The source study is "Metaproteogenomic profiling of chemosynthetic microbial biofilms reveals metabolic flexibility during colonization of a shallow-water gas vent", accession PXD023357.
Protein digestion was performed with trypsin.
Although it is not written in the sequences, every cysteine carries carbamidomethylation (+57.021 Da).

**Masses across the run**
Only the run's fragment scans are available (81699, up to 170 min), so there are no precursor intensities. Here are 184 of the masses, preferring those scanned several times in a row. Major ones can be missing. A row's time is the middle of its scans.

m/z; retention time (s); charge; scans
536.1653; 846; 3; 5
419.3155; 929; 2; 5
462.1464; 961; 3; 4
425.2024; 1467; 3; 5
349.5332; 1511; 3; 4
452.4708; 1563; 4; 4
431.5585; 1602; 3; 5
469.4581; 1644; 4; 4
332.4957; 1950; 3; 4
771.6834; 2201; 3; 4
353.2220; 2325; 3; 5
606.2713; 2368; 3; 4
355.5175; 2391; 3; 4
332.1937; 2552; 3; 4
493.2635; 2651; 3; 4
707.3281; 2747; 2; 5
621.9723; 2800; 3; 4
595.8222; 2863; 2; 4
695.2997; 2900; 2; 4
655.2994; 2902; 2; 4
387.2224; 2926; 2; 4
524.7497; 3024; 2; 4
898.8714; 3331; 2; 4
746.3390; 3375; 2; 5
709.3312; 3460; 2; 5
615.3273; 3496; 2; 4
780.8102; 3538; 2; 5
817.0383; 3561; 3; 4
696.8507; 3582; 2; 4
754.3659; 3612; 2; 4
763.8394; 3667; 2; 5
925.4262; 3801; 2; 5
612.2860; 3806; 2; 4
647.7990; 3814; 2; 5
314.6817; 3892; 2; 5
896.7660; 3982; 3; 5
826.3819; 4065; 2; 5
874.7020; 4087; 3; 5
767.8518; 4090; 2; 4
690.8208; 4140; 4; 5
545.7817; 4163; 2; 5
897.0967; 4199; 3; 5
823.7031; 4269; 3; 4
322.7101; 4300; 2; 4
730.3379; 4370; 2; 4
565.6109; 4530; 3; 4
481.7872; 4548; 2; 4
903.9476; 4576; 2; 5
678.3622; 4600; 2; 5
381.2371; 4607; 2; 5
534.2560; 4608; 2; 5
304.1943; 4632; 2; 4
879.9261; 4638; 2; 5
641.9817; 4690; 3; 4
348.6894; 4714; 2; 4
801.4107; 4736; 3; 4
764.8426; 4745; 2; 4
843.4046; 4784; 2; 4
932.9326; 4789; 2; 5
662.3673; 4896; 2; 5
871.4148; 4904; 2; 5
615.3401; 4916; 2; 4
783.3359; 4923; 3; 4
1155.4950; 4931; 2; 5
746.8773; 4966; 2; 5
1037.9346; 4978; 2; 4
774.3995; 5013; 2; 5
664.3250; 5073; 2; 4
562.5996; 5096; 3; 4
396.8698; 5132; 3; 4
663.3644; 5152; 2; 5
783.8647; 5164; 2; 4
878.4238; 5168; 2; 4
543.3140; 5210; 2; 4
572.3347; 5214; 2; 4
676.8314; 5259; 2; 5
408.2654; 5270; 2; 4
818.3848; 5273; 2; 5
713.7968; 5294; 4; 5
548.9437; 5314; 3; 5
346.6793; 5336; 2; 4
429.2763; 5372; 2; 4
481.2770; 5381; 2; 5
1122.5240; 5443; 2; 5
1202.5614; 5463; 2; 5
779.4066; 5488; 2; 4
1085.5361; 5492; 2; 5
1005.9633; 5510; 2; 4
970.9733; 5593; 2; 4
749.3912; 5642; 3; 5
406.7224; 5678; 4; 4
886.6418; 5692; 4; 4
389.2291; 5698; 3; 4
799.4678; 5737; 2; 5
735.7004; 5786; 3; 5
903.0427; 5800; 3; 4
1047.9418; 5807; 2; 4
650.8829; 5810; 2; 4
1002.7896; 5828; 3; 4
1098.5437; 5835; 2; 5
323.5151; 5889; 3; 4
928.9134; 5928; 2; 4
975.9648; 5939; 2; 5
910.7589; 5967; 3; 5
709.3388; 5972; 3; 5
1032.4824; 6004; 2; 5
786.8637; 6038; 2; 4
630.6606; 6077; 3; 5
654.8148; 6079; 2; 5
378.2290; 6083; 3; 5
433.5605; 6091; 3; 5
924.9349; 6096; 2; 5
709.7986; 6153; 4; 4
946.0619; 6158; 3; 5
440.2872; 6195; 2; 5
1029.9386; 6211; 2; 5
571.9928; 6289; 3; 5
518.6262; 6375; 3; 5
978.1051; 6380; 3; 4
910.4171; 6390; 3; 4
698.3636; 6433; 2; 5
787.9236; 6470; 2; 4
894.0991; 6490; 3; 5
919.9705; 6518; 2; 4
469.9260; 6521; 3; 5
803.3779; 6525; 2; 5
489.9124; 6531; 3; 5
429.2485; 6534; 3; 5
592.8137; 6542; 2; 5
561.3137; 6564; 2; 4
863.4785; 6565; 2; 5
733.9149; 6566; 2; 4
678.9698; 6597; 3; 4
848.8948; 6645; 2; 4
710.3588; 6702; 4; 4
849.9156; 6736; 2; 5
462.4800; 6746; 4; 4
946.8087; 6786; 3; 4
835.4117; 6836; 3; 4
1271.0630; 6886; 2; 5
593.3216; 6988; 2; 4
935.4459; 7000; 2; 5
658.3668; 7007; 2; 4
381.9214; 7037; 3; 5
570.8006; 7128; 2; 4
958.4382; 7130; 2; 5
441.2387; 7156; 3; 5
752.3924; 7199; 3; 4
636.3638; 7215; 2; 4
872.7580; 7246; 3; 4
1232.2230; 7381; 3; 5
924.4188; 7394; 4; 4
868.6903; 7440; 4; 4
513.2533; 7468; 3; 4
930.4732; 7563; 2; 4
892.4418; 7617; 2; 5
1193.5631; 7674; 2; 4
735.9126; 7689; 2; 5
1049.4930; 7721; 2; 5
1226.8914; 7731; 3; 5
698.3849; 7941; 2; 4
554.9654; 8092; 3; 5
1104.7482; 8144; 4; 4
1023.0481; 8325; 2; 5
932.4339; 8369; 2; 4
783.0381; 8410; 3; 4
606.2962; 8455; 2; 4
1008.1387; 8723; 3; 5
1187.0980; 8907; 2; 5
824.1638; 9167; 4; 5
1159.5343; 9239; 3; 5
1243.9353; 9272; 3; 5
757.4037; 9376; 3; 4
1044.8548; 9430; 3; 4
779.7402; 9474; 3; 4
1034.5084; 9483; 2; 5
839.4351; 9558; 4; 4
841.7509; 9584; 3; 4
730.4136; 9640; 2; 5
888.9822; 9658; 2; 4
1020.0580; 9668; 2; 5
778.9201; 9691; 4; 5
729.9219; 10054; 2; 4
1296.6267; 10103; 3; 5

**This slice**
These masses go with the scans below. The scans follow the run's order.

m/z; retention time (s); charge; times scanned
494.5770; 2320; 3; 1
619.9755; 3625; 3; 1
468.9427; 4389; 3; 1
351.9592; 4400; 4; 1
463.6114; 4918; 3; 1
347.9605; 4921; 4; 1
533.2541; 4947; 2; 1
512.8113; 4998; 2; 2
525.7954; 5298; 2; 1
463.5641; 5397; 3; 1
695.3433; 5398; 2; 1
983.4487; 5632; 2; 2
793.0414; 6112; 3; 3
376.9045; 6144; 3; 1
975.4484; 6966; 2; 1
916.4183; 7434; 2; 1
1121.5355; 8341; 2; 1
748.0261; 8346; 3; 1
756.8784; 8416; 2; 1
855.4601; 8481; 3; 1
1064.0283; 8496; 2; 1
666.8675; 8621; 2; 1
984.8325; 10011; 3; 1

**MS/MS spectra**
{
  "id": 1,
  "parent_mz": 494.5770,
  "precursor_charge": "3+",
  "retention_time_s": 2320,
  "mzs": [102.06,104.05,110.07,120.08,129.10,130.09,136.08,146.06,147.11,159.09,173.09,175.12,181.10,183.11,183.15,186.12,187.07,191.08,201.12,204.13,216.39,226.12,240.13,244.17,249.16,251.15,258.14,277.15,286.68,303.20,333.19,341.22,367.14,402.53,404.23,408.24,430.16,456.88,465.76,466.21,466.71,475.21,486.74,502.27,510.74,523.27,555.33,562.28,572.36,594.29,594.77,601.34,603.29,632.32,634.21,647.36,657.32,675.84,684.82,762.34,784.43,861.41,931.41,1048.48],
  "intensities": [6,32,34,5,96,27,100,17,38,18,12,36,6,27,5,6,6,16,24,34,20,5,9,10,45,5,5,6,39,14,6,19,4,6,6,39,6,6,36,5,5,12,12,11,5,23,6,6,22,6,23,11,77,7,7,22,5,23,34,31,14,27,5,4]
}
Proposed sequence: LYCDDKDGAIRR (98%)
Fragment ions:
imm. Y	136.08
y_1	175.12
a_2	249.16
b_2	277.15
y_5++	286.68
y_10+++	402.53
y_7++	408.24
y_11+++	456.88
y_8++	465.76
y_9++	523.27
y_5-NH3	555.33
y_5	572.36
y_10-H2O++	594.29
y_10-NH3++	594.77
y_10++	603.29
y_11++	684.82

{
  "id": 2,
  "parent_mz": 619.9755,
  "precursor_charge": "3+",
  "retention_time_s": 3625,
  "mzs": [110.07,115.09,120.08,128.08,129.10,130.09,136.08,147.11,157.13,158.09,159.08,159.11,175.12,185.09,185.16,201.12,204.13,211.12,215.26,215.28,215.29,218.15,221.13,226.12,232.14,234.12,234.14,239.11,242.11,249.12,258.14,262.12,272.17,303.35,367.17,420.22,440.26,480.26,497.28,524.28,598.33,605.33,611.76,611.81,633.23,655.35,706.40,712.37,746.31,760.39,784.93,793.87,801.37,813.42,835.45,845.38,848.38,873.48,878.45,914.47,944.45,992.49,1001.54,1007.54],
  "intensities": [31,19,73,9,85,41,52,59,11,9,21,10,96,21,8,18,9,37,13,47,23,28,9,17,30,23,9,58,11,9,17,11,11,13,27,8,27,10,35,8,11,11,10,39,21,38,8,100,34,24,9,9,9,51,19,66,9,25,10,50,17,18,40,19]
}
Proposed sequence: DKNCDLVVTTGGTGPAPR (99%)
Fragment ions:
y_1-NH3	158.09
y_1	175.12
b_2-H2O	226.12
y_2	272.17
y_4	440.26
y_5-NH3	480.26
y_5	497.28
y_6	598.33
b_5	633.23
y_7	655.35
y_8	712.37
b_6	746.31
b_16++	793.87
y_9	813.42
b_7	845.38
y_10	914.47
b_8	944.45

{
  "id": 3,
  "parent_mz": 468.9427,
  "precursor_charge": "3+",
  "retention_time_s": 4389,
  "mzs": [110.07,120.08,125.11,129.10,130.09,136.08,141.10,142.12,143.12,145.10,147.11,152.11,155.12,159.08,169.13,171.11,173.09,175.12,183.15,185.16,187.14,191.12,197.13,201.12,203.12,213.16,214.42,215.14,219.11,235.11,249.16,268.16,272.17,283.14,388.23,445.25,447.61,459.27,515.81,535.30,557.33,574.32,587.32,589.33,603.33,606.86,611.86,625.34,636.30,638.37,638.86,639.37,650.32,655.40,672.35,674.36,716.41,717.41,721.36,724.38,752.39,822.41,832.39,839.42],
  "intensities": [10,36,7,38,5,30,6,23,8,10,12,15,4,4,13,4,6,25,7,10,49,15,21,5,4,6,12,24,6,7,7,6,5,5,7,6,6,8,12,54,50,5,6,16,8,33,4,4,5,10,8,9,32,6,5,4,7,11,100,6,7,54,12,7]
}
Proposed sequence: KVM(ox)LYVGGLRPR (90%)
Fragment ions:
imm. Y	136.08
y_1	175.12
y_2	272.17
precursor-CH4SO+++	447.61
y_8++	459.27
y_9++	515.81
y_10-CH4SO++	557.33
y_10++	589.33
y_11-CH4SO++	606.86
y_6-NH3	638.37
y_11++	638.86
y_11++ 13C	639.37
y_6	655.40

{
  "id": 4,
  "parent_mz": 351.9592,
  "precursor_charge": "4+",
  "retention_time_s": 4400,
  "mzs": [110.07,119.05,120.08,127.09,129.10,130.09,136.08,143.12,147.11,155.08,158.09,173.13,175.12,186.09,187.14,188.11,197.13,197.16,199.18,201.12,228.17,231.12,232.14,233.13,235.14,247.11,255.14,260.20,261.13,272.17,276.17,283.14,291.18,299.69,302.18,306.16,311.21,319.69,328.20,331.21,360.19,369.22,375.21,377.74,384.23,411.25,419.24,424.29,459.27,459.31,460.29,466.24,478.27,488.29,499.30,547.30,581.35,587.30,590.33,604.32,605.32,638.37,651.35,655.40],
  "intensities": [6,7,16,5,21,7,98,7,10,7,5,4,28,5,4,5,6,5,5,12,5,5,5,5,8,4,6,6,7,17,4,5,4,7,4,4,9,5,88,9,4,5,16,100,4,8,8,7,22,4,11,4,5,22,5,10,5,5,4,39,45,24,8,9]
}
The same neutral mass as scan 3, at another charge and at about the same time. The peaks in common include that scan's y_1, y_2, y_6 and y_8++.
Proposed sequence: KVM(ox)LYVGGLRPR (99%)
Fragment ions:
imm. Y	136.08
y_1-NH3	158.09
y_1	175.12
b_3++	188.11
b_2	228.17
int M(ox)L-CO	233.13
int VM(ox)	247.11
y_2-NH3	255.14
int M(ox)L	261.13
y_2	272.17
y_5-NH3++	291.18
y_5++	299.69
b_3-CH4SO	311.21
y_6-NH3++	319.69
y_6++	328.20
int VM(ox)L	360.19
y_7-NH3++	369.22
b_3	375.21
y_7++	377.74
int GGLR	384.23
y_3-NH3	411.25
b_4-CH4SO	424.29
y_8++	459.27
a_4	460.29
b_4	488.29
y_5-NH3	581.35
y_6-NH3	638.37
b_5	651.35
y_6	655.40

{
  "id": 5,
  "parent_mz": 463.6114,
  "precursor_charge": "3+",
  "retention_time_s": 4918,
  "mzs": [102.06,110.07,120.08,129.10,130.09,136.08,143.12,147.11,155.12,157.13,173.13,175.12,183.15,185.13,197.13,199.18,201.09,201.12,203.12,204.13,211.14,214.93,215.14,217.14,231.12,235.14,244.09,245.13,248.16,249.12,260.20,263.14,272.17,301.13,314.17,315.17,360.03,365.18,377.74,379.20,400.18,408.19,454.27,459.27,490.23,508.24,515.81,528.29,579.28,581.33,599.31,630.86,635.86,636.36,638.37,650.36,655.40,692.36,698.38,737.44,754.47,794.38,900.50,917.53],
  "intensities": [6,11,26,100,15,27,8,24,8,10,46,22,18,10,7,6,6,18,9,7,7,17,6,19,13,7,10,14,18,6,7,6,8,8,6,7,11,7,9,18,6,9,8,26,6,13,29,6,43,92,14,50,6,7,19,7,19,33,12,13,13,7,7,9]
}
Relative to scan 3, this peptide measures about 15.99 Da lighter. Shared peaks include that scan's y_1, y_2, y_6, y_8++ and y_9++. Shifted by that mass, divided by the ion's charge: scan 3's y_10++ to 581.33, y_11++ to 630.86.
Proposed sequence: KVMLYVGGLRPR (99%)
Fragment ions:
imm. Y	136.08
y_1	175.12
b_2-NH3	211.14
y_2	272.17
y_7++	377.74
int MLY	408.19
y_8++	459.27
y_9++	515.81
y_10++	581.33
y_11++	630.86
y_6-NH3	638.37
y_6	655.40
y_7-NH3	737.44
y_7	754.47
y_8-NH3	900.50
y_8	917.53

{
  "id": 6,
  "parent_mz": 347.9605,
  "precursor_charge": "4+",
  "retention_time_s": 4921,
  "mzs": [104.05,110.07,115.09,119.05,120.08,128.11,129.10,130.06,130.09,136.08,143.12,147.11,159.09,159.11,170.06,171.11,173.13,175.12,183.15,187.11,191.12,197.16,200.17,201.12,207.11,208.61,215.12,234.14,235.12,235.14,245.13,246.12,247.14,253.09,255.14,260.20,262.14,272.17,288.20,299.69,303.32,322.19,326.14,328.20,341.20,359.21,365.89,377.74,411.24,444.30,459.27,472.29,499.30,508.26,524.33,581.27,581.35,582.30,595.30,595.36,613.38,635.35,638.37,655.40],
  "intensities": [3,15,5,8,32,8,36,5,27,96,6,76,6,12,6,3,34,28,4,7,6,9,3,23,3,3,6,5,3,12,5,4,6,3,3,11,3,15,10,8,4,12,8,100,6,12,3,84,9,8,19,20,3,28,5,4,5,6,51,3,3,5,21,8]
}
Same neutral mass as scan 5, at another charge and at about the same time. Shared peaks include that scan's y_1, y_2, y_6, y_7++ and y_8++.
Proposed sequence: KVMLYVGGLRPR (99%)
Fragment ions:
imm. M	104.05
imm. Y	136.08
int GL-CO	143.12
int GL	171.11
y_1	175.12
a_2	200.17
int ML	245.13
y_2-NH3	255.14
y_2	272.17
y_5++	299.69
y_6++	328.20
b_3-H2O	341.20
b_3	359.21
y_7++	377.74
y_3-NH3	411.24
a_4	444.30
y_8++	459.27
b_4	472.29
y_4-NH3	524.33
y_5-NH3	581.35
b_5	635.35
y_6-NH3	638.37
y_6	655.40

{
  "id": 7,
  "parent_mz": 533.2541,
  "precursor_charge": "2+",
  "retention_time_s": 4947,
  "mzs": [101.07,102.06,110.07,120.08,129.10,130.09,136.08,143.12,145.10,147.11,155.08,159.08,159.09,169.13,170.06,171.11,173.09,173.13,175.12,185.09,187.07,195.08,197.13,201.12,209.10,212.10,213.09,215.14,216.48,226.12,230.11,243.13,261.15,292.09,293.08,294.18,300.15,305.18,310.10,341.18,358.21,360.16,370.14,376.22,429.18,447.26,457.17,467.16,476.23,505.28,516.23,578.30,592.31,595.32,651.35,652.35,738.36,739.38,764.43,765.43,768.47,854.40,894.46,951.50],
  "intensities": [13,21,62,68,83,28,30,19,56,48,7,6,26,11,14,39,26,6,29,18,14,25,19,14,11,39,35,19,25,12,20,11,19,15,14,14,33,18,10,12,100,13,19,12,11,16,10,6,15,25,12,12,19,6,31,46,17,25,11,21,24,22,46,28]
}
Proposed sequence: NPDFSFPNK (99%)
Fragment ions:
imm. F	120.08
y_1-H2O	129.10
y_1-NH3	130.09
y_1	147.11
b_2-NH3	195.08
b_2	212.10
y_2	261.15
b_3-NH3	310.10
y_3-NH3	341.18
y_3	358.21
int PDF	360.16
b_4-NH3	457.17
y_8++	476.23
y_4	505.28
y_5	592.31
y_6	739.38
y_7	854.40

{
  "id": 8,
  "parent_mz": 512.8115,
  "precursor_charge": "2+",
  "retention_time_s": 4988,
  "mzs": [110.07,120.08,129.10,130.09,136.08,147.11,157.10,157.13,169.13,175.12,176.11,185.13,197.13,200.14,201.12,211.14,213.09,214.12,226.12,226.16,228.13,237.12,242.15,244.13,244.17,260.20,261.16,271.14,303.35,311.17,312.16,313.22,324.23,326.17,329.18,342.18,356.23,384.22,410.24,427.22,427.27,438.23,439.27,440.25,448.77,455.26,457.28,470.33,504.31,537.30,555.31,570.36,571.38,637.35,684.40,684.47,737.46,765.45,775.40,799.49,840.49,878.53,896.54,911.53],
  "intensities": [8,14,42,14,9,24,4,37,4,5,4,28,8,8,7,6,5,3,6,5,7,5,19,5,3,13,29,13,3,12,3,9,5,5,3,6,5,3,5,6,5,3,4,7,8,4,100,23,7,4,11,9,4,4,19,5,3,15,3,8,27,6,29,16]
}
Proposed sequence: IAGVNIPVNK (99%)
Fragment ions:
y_1-H2O	129.10
y_1-NH3	130.09
y_1	147.11
int GV	157.10
a_2	157.13
int PV-CO	169.13
b_2	185.13
int PV	197.13
int NI-CO	200.14
int IP	211.14
int VN	214.12
int NI	228.13
b_3	242.15
y_2-NH3	244.13
y_2	261.16
int GVN	271.14
int PVN	311.17
int AGVN	342.18
int GVNI	384.22
a_5	427.27
b_5-NH3	438.23
y_4-H2O	439.27
y_4-NH3	440.25
b_5	455.26
y_4	457.28
y_5	570.36
y_6	684.40
y_8	840.49
y_9	911.53
Likely also present: KPDLTPLLK, charge 2, m/z 512.82; its peaks: b_2 226.16, y_2 260.20, y_4 470.33, b_5 555.31, y_5 571.38, y_6 684.47, b_7 765.45, y_7 799.49, b_8 878.53, y_8 896.54

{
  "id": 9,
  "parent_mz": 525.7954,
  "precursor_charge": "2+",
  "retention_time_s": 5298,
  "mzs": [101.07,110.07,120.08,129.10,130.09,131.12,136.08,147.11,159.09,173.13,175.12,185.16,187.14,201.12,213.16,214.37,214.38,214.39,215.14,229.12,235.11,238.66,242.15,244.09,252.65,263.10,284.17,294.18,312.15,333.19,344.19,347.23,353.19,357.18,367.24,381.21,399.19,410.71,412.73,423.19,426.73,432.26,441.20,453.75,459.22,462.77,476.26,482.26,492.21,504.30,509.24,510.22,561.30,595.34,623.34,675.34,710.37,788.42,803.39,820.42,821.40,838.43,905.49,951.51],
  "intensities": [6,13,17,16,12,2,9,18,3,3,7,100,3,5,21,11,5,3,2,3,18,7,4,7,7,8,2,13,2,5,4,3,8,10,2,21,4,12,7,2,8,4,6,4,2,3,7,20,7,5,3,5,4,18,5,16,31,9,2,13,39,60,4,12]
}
Proposed sequence: unknown
Some peaks fit a peptide that may have been co-isolated: DFINEVASR, charge 2, m/z 525.76; its peaks: y_1 175.12, b_2 263.10, y_3 333.19, y_4 432.26, y_5 561.30, y_6 675.34, y_7 788.42

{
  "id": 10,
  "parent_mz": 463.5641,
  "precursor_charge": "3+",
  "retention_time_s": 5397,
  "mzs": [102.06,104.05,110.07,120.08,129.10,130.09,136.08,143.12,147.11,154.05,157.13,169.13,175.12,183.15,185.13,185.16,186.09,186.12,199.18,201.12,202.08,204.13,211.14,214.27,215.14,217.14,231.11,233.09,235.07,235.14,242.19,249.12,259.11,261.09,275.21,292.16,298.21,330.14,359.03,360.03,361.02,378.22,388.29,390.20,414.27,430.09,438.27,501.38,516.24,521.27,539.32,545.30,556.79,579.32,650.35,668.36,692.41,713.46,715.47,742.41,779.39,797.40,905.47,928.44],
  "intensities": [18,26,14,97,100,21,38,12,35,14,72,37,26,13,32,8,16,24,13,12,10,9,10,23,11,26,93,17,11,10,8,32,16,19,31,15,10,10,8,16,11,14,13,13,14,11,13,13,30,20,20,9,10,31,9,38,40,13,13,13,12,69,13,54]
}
Proposed sequence: EFALMEETYKK (99%)
Fragment ions:
a_1	102.06
imm. M	104.05
imm. F	120.08
y_1-H2O	129.10
y_1-NH3	130.09
imm. Y	136.08
y_1	147.11
a_2	249.12
b_2-H2O	259.11
y_2	275.21
b_3-H2O	330.14
y_6-H2O++	390.20
y_3	438.27
y_8++	521.27
y_4	539.32
y_9++	556.79
y_5-H2O	650.35
y_5	668.36
y_6-H2O	779.39
y_6	797.40
y_7	928.44

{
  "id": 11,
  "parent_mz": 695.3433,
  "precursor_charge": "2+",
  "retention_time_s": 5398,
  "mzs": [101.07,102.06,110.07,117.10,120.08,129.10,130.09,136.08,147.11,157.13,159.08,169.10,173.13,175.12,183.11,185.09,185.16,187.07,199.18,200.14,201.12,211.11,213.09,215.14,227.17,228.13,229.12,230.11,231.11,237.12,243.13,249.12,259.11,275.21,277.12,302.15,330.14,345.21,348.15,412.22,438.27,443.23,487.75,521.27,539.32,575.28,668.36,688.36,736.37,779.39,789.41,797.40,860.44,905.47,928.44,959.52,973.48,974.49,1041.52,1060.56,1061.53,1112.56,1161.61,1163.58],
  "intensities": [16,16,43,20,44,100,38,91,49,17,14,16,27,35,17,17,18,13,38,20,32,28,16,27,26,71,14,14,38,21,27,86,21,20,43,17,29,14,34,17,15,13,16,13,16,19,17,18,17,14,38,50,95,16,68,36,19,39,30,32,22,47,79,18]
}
Proposed sequence: EFALMEETYKK at M+1 (99%)
Fragment ions:
a_1	102.06
imm. F	120.08
y_1-H2O	129.10
y_1-NH3	130.09
imm. Y	136.08
y_1	147.11
a_2	249.12
b_2-H2O	259.11
y_2	275.21
b_2	277.12
b_3-H2O	330.14
b_3	348.15
y_3	438.27
b_4-H2O	443.23
y_8++	521.27
y_4	539.32
y_5	668.36
y_6-H2O	779.39
y_6	797.40
y_7	928.44
y_8	1041.52
y_9	1112.56

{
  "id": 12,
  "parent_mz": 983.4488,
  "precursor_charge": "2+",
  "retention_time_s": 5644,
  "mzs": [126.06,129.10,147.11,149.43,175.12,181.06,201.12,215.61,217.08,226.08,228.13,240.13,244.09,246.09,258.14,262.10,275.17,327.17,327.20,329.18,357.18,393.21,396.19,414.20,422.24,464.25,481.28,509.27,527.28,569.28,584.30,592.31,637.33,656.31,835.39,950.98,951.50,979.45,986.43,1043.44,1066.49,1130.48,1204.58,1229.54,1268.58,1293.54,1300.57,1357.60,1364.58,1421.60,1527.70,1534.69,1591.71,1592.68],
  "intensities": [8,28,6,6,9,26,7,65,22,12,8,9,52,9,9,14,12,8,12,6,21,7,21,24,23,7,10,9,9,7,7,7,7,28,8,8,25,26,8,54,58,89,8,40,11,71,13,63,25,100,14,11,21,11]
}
Proposed sequence: SSSIGLGAYSGSNESM(ox)FGAK (99%)
Fragment ions:
y_1-H2O	129.10
y_1	147.11
y_2-NH3	201.12
int ES	217.08
int GLG	228.13
b_3-H2O	244.09
y_3-NH3	258.14
b_3	262.10
y_3	275.17
b_4-H2O	357.18
b_5-H2O	414.20
y_4	422.24
b_6-H2O	527.28
y_5	569.28
b_7-H2O	584.30
y_6-CH4SO	592.31
y_6	656.31
y_8-CH4SO	835.39
y_10-CH4SO	979.45
y_9	986.43
y_10	1043.44
y_11-CH4SO	1066.49
y_11	1130.48
y_12-CH4SO	1229.54
y_12	1293.54
y_13-CH4SO	1300.57
y_14-CH4SO	1357.60
y_13	1364.58
y_14	1421.60
y_16-CH4SO	1527.70
y_15	1534.69
y_16	1591.71

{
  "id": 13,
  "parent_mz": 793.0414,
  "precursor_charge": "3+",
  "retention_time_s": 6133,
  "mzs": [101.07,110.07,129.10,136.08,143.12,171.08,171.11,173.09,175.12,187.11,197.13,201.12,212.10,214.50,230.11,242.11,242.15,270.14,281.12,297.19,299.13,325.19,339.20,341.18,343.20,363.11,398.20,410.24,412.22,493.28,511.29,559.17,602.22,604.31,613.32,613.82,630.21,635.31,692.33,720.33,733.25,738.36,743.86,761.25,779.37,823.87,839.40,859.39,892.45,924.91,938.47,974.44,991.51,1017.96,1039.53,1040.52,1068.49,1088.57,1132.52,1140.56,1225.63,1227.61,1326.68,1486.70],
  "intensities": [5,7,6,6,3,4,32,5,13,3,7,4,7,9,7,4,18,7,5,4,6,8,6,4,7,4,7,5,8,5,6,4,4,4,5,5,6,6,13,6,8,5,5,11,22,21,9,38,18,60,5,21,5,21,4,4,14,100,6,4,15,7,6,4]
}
Proposed sequence: LGATSVMACCTHPVLSGPAYER (99%)
Fragment ions:
imm. H	110.07
imm. Y	136.08
a_2	143.12
b_2	171.11
int AT	173.09
y_1	175.12
int SV	187.11
int PV	197.13
int LS	201.12
int GAT-H2O	212.10
int GAT	230.11
int SGP	242.11
b_3	242.15
b_4-H2O	325.19
b_4	343.20
int MAC	363.11
b_5-H2O	412.22
b_6-H2O	511.29
int CCTH	559.17
y_11-H2O++	604.31
y_11++	613.32
y_11++ 13C	613.82
y_5	635.31
y_6	692.33
y_13++	743.86
y_7	779.37
y_14++	823.87
y_15++	859.39
y_8	892.45
y_16++	924.91
y_17++	974.44
y_9	991.51
y_18++	1017.96
y_19++	1068.49
y_10	1088.57
y_21++	1132.52
y_11	1225.63
y_12	1326.68
y_13	1486.70

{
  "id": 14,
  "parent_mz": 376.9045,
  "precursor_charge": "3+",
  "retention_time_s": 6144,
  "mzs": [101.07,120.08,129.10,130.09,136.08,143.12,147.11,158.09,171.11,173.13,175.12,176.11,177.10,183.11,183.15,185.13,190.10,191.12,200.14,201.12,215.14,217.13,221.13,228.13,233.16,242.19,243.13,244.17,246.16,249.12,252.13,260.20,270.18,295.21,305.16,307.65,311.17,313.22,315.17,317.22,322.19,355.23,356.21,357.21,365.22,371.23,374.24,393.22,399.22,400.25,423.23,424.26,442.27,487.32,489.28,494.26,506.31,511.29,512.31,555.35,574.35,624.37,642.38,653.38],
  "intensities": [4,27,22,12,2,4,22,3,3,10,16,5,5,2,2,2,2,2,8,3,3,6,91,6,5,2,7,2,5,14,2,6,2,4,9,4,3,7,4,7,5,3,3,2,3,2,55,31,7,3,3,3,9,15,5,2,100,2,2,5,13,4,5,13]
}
Proposed sequence: AKLELSLGGIK (99%)
Fragment ions:
y_1-H2O	129.10
y_1-NH3	130.09
y_1	147.11
b_2-NH3	183.11
b_2	200.14
int LGG	228.13
y_2-H2O	242.19
y_5++	244.17
y_2	260.20
b_3-H2O	295.21
b_3	313.22
int SLGG	315.17
y_3	317.22
int LEL	356.21
y_4-NH3	357.21
precursor-NH3+++	371.23
y_4	374.24
b_4-H2O	424.26
b_4	442.27
y_5	487.32
b_5	555.35
y_6	574.35
b_6-H2O	624.37
b_6	642.38

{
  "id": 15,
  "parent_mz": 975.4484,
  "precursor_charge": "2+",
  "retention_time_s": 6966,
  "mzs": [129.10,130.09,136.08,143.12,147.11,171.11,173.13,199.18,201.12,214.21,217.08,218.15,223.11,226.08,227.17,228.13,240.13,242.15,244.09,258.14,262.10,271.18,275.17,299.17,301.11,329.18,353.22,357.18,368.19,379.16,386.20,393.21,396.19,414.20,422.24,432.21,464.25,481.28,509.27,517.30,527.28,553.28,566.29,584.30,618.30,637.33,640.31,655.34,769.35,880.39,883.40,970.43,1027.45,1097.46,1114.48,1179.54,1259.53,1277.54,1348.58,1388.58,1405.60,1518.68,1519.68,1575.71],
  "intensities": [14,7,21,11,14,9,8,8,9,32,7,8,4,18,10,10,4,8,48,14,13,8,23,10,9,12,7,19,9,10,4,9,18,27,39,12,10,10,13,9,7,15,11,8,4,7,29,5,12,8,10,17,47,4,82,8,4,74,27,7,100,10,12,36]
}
Relative to scan 12, this peptide measures about 16.00 Da lighter. The peaks in common include that scan's b_3, y_1, y_3 and y_4. Moved by the same mass: scan 12's y_5 to 553.28, y_6 to 640.31, y_9 to 970.43, y_10 to 1027.45, y_11 to 1114.48.
Proposed sequence: SSSIGLGAYSGSNESMFGAK (99%)
Fragment ions:
y_1-H2O	129.10
y_1-NH3	130.09
imm. Y	136.08
int IG-CO	143.12
y_1	147.11
int IG	171.11
y_2-NH3	201.12
int ES	217.08
y_2	218.15
int GLG	228.13
int LGA	242.15
b_3-H2O	244.09
y_3-NH3	258.14
b_3	262.10
y_3	275.17
int GLGA	299.17
b_4-H2O	357.18
int GAYS	379.16
b_5-H2O	414.20
y_4	422.24
b_5	432.21
b_6-H2O	527.28
y_5	553.28
b_7-H2O	584.30
y_6	640.31
b_8-H2O	655.34
y_7	769.35
y_8	883.40
y_9	970.43
y_10	1027.45
y_11-NH3	1097.46
y_11	1114.48
y_12-H2O	1259.53
y_12	1277.54
y_13	1348.58
y_14-NH3	1388.58
y_14	1405.60
y_15	1518.68
y_15 13C	1519.68
y_16	1575.71

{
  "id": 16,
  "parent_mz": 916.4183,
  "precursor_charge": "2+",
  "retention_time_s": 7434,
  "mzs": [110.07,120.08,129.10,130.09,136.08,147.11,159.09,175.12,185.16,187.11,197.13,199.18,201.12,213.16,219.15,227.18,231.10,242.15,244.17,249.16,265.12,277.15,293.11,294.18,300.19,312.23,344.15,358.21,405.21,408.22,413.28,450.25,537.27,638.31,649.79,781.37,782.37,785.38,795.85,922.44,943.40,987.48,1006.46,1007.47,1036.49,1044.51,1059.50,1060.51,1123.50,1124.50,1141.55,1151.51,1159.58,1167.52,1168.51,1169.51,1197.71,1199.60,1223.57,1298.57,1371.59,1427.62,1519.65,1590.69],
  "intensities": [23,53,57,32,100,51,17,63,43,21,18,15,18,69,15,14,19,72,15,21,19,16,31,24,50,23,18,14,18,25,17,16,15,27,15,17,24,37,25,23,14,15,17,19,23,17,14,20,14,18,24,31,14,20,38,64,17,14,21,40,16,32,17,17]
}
Proposed sequence: GALYEFDNHFTENFK (99%)
Fragment ions:
imm. H	110.07
imm. F	120.08
y_1-H2O	129.10
y_1-NH3	130.09
imm. Y	136.08
y_1	147.11
int TE	231.10
b_3	242.15
int YE-CO	265.12
y_2-NH3	277.15
int YE	293.11
y_2	294.18
b_4	405.21
y_3	408.22
y_4	537.27
y_5	638.31
y_10++	649.79
y_6	785.38
y_12++	795.85
y_7	922.44
y_8	1036.49
y_9	1151.51
y_10	1298.57
y_11	1427.62
y_12	1590.69

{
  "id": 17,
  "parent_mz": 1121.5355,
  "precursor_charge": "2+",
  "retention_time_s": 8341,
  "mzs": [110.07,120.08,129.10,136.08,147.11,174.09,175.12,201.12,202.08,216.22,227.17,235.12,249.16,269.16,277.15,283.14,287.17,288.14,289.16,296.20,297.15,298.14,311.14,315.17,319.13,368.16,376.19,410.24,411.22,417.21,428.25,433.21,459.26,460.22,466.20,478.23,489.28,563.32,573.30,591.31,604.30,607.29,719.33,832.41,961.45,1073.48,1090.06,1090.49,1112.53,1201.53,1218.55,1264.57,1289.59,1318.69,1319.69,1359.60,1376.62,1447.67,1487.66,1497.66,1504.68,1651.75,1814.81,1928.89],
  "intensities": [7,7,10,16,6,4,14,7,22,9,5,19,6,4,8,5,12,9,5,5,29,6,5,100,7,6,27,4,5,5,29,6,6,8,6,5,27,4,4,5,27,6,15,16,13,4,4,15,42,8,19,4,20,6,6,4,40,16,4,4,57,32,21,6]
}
Proposed sequence: NSIIYFGASAQEELDDISNR (99%)
Fragment ions:
imm. F	120.08
imm. Y	136.08
a_2	174.09
y_1	175.12
int SI	201.12
b_2	202.08
int II	227.17
int IY-CO	249.16
int IY	277.15
int YF-CO	283.14
a_3	287.17
y_2	289.16
b_3-H2O	297.15
b_3-NH3	298.14
int YF	311.14
b_3	315.17
int YFG	368.16
y_3	376.19
b_4-H2O	410.24
b_4-NH3	411.22
b_4	428.25
y_4	489.28
a_5	563.32
b_5-H2O	573.30
b_5	591.31
y_5	604.30
y_6	719.33
y_7	832.41
y_8	961.45
y_9	1090.49
precursor-H2O++	1112.53
y_10-NH3	1201.53
y_10	1218.55
b_12-NH3	1264.57
y_11	1289.59
y_12-NH3	1359.60
y_12	1376.62
y_13	1447.67
y_14-NH3	1487.66
y_14	1504.68
y_15	1651.75
y_16	1814.81

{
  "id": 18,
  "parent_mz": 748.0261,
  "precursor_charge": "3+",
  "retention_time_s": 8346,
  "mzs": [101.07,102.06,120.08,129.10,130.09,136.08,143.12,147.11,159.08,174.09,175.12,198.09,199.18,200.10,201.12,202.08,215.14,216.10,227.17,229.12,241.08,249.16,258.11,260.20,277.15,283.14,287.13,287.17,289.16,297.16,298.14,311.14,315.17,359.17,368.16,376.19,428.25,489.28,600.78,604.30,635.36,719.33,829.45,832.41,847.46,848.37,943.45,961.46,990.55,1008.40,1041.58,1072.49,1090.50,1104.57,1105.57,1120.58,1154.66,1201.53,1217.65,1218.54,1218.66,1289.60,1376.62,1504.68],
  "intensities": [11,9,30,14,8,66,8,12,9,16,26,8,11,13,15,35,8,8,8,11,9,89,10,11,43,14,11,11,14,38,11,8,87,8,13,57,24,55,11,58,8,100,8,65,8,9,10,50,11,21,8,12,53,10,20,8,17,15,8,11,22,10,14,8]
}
Same neutral mass as scan 17, in a different charge state and at about the same time. Recurring here: scan 17's y_5, y_6, y_7, y_8, y_9, y_11, y_12 and y_14.
Proposed sequence: NSIIYFGASAQEELDDISNR (99%)
Fragment ions:
imm. Q	101.07
imm. E	102.06
imm. F	120.08
imm. Y	136.08
int AS	159.08
a_2	174.09
y_1	175.12
int GAS-H2O	198.09
int II-CO	199.18
int AQ	200.10
int SI	201.12
b_2	202.08
int GAS	216.10
int II	227.17
int LD	229.12
int IY-CO	249.16
int QE	258.11
int IY	277.15
int YF-CO	283.14
int SAQ	287.13
a_3	287.17
y_2	289.16
b_3-H2O	297.16
b_3-NH3	298.14
int YF	311.14
b_3	315.17
y_3-NH3	359.17
int YFG	368.16
y_3	376.19
b_4	428.25
y_4	489.28
y_10-H2O++	600.78
y_5	604.30
y_6	719.33
y_7	832.41
y_8-H2O	943.45
y_8	961.46
y_9-H2O	1072.49
y_9	1090.50
y_10-NH3	1201.53
y_11	1289.60
y_12	1376.62
y_14	1504.68

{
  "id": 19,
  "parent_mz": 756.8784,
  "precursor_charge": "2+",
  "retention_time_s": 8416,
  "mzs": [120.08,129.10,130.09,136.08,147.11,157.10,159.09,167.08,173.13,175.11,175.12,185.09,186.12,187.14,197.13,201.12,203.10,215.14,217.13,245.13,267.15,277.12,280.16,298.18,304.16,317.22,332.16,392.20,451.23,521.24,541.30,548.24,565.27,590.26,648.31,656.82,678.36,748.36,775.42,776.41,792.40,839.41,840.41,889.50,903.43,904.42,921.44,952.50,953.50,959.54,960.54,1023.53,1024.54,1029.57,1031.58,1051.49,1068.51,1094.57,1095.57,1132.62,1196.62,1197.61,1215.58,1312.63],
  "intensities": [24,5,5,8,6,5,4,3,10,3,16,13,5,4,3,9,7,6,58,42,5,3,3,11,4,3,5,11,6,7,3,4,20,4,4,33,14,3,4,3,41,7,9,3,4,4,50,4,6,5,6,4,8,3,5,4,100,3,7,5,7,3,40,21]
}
Proposed sequence: LSPFFENLNFER (99%)
Fragment ions:
imm. F	120.08
int SP-CO	157.10
int SP-H2O	167.08
a_2	173.13
y_1	175.12
int SP	185.09
b_2	201.12
int PF-CO	217.13
int PF	245.13
int FE	277.12
b_3-H2O	280.16
b_3	298.18
y_2	304.16
int SPF	332.16
int PFF	392.20
y_3	451.23
int PFFE	521.24
y_4-NH3	548.24
y_4	565.27
y_10-NH3++	648.31
y_10++	656.82
y_5	678.36
precursor-NH3++	748.36
y_6	792.40
y_7-H2O	903.43
y_7-NH3	904.42
y_7	921.44
y_8-NH3	1051.49
y_8	1068.51
y_9	1215.58
y_10	1312.63

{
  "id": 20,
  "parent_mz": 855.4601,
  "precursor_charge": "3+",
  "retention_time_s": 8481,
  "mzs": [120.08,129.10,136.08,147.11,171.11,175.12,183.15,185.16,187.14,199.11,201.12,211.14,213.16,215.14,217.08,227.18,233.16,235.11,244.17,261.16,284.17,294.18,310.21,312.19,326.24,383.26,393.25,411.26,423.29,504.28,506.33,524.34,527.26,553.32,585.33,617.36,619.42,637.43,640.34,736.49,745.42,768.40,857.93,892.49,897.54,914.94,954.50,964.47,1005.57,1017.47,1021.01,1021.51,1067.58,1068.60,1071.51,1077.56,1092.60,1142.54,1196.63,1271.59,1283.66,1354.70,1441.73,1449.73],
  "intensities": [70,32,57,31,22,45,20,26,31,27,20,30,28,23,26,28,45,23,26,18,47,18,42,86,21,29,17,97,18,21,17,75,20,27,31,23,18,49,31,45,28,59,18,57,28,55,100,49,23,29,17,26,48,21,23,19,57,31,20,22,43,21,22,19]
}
Proposed sequence: TPLVILVN(deam)GGSASASEIVSGALQDHK (60%); else anything else (40%)
Fragment ions:
y_1-H2O	129.10
y_1	147.11
a_2	171.11
int PL-CO	183.15
int LV-CO	185.16
b_2	199.11
int PL	211.14
int LV	213.16
int SE	217.08
int IL	227.18
y_2	284.17
b_3-H2O	294.18
int PLV	310.21
b_3	312.19
int LVI	326.24
a_4	383.26
b_4-H2O	393.25
b_4	411.26
int PLVI	423.29
b_5-H2O	506.33
b_5	524.34
y_4	527.26
b_6-H2O	619.42
b_6	637.43
y_5	640.34
b_7	736.49
y_7	768.40
y_19++	914.94
y_9	954.50
y_20++	964.47
y_21++	1021.01
y_21++ 13C	1021.51
y_10	1067.58
y_22++	1077.56
y_11	1196.63
y_12	1283.66
y_13	1354.70
y_14	1441.73

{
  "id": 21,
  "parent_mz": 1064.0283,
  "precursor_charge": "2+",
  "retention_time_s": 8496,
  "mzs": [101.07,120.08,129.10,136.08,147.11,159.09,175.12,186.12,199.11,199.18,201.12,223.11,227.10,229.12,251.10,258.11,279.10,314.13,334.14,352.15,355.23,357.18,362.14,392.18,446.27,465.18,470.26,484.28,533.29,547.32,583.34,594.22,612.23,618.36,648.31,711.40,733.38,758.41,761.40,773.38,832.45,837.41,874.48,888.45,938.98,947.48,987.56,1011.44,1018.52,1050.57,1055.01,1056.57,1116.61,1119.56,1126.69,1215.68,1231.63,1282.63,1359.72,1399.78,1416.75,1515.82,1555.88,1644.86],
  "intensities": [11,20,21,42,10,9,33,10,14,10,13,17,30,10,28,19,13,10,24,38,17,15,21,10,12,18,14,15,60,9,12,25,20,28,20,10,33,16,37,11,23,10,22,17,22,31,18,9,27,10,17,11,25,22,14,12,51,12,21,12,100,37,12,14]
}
Proposed sequence: SYTMEVGKDELILDLMNR (99%)
Fragment ions:
imm. Y	136.08
y_1	175.12
int GK	186.12
int EV-CO	201.12
a_2	223.11
int EV	229.12
b_2	251.10
b_3-H2O	334.14
b_3	352.15
int TME	362.14
b_4-H2O	465.18
y_4	533.29
b_5-H2O	594.22
b_5	612.23
y_5	648.31
y_13++	758.41
y_6	761.40
y_7	874.48
y_15++	888.45
y_16++	938.98
y_8	987.56
b_9	1011.44
precursor-H2O++	1055.01
y_9	1116.61
y_10	1231.63
y_11	1359.72
y_12	1416.75
y_13	1515.82
y_14	1644.86

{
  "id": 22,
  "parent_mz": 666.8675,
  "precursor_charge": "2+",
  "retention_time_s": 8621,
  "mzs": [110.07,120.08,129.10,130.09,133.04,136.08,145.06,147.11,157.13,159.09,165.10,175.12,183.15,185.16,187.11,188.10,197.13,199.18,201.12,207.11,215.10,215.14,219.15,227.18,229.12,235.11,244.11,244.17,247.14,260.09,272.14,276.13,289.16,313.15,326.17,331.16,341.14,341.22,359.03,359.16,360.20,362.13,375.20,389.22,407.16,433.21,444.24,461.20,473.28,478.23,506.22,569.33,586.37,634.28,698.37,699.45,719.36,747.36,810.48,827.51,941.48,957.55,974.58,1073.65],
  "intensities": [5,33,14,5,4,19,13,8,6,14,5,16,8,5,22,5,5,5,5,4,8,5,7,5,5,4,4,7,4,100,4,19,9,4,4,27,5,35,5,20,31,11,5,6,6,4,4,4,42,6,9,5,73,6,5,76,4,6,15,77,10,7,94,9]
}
Proposed sequence: SGDVFQILLANR (50%); else SGDVFQLLLANR (50%)
Leucine and isoleucine cannot be told apart here.
Fragment ions (top candidate):
imm. F	120.08
b_2	145.06
y_1	175.12
int DV-CO	187.11
int IL-CO	199.18
int DV	215.10
int VF-CO	219.15
int IL	227.18
int VF	247.14
b_3	260.09
y_2-NH3	272.14
int FQ	276.13
y_2	289.16
a_4	331.16
b_4-H2O	341.14
b_4	359.16
y_3	360.20
int VFQ	375.20
int FQI	389.22
y_4	473.28
a_5	478.23
b_5	506.22
y_5	586.37
b_6	634.28
y_6	699.45
b_7	747.36
y_7-NH3	810.48
y_7	827.51
y_8-NH3	957.55
y_8	974.58
y_9	1073.65

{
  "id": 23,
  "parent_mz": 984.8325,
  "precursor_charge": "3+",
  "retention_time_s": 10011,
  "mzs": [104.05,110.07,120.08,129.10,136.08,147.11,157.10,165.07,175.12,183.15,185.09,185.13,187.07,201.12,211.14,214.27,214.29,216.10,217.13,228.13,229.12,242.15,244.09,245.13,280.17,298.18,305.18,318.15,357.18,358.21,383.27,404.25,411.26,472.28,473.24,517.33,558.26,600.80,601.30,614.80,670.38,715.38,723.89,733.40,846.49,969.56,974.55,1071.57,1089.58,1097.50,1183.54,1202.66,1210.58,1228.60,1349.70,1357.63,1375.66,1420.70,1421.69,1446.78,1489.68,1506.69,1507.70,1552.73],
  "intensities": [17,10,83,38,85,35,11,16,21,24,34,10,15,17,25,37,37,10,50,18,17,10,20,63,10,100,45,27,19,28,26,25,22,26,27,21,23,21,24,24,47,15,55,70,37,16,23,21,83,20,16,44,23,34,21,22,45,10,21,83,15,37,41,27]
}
Proposed sequence: EGVLNNYHSTLFMPFIDQISELVGTK (99%)
Fragment ions:
imm. M	104.05
imm. H	110.07
imm. F	120.08
y_1-H2O	129.10
imm. Y	136.08
y_1	147.11
int GV	157.10
b_2	187.07
int IS	201.12
int DQ-CO	216.10
int PF-CO	217.13
int LN	228.13
int ID	229.12
int QI	242.15
int DQ	244.09
int PF	245.13
y_3	305.18
int IDQ	357.18
int PFI	358.21
y_4	404.25
int PFID	473.24
y_5	517.33
b_10++	558.26
int PFIDQ	601.30
b_11++	614.80
y_13++	723.89
y_7	733.40
y_8	846.49
y_9	974.55
y_10-H2O	1071.57
y_10	1089.58
b_10-H2O	1097.50
y_11	1202.66
b_11-H2O	1210.58
b_11	1228.60
b_12	1375.66
y_13	1446.78
b_13-NH3	1489.68
b_13	1506.69
b_13 13C	1507.70

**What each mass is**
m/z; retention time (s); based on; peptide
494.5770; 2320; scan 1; LYCDDKDGAIRR
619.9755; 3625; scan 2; DKNCDLVVTTGGTGPAPR
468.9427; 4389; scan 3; KVM(ox)LYVGGLRPR
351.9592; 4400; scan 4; KVM(ox)LYVGGLRPR
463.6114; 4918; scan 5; KVMLYVGGLRPR
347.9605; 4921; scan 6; KVMLYVGGLRPR
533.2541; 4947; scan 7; NPDFSFPNK
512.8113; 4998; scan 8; IAGVNIPVNK
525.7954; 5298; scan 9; unlabelled
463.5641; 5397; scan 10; EFALMEETYKK
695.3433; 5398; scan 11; EFALMEETYKK at M+1
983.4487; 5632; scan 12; SSSIGLGAYSGSNESM(ox)FGAK
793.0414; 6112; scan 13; LGATSVMACCTHPVLSGPAYER
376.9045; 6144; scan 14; AKLELSLGGIK
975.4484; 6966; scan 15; SSSIGLGAYSGSNESMFGAK
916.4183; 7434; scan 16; GALYEFDNHFTENFK
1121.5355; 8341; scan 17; NSIIYFGASAQEELDDISNR
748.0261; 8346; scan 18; NSIIYFGASAQEELDDISNR
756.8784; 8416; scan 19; LSPFFENLNFER
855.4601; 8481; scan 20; TPLVILVN(deam)GGSASASEIVSGALQDHK (uncertain)
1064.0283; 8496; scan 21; SYTMEVGKDELILDLMNR
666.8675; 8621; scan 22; SGDVFQILLANR (I or L uncertain)
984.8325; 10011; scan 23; EGVLNNYHSTLFMPFIDQISELVGTK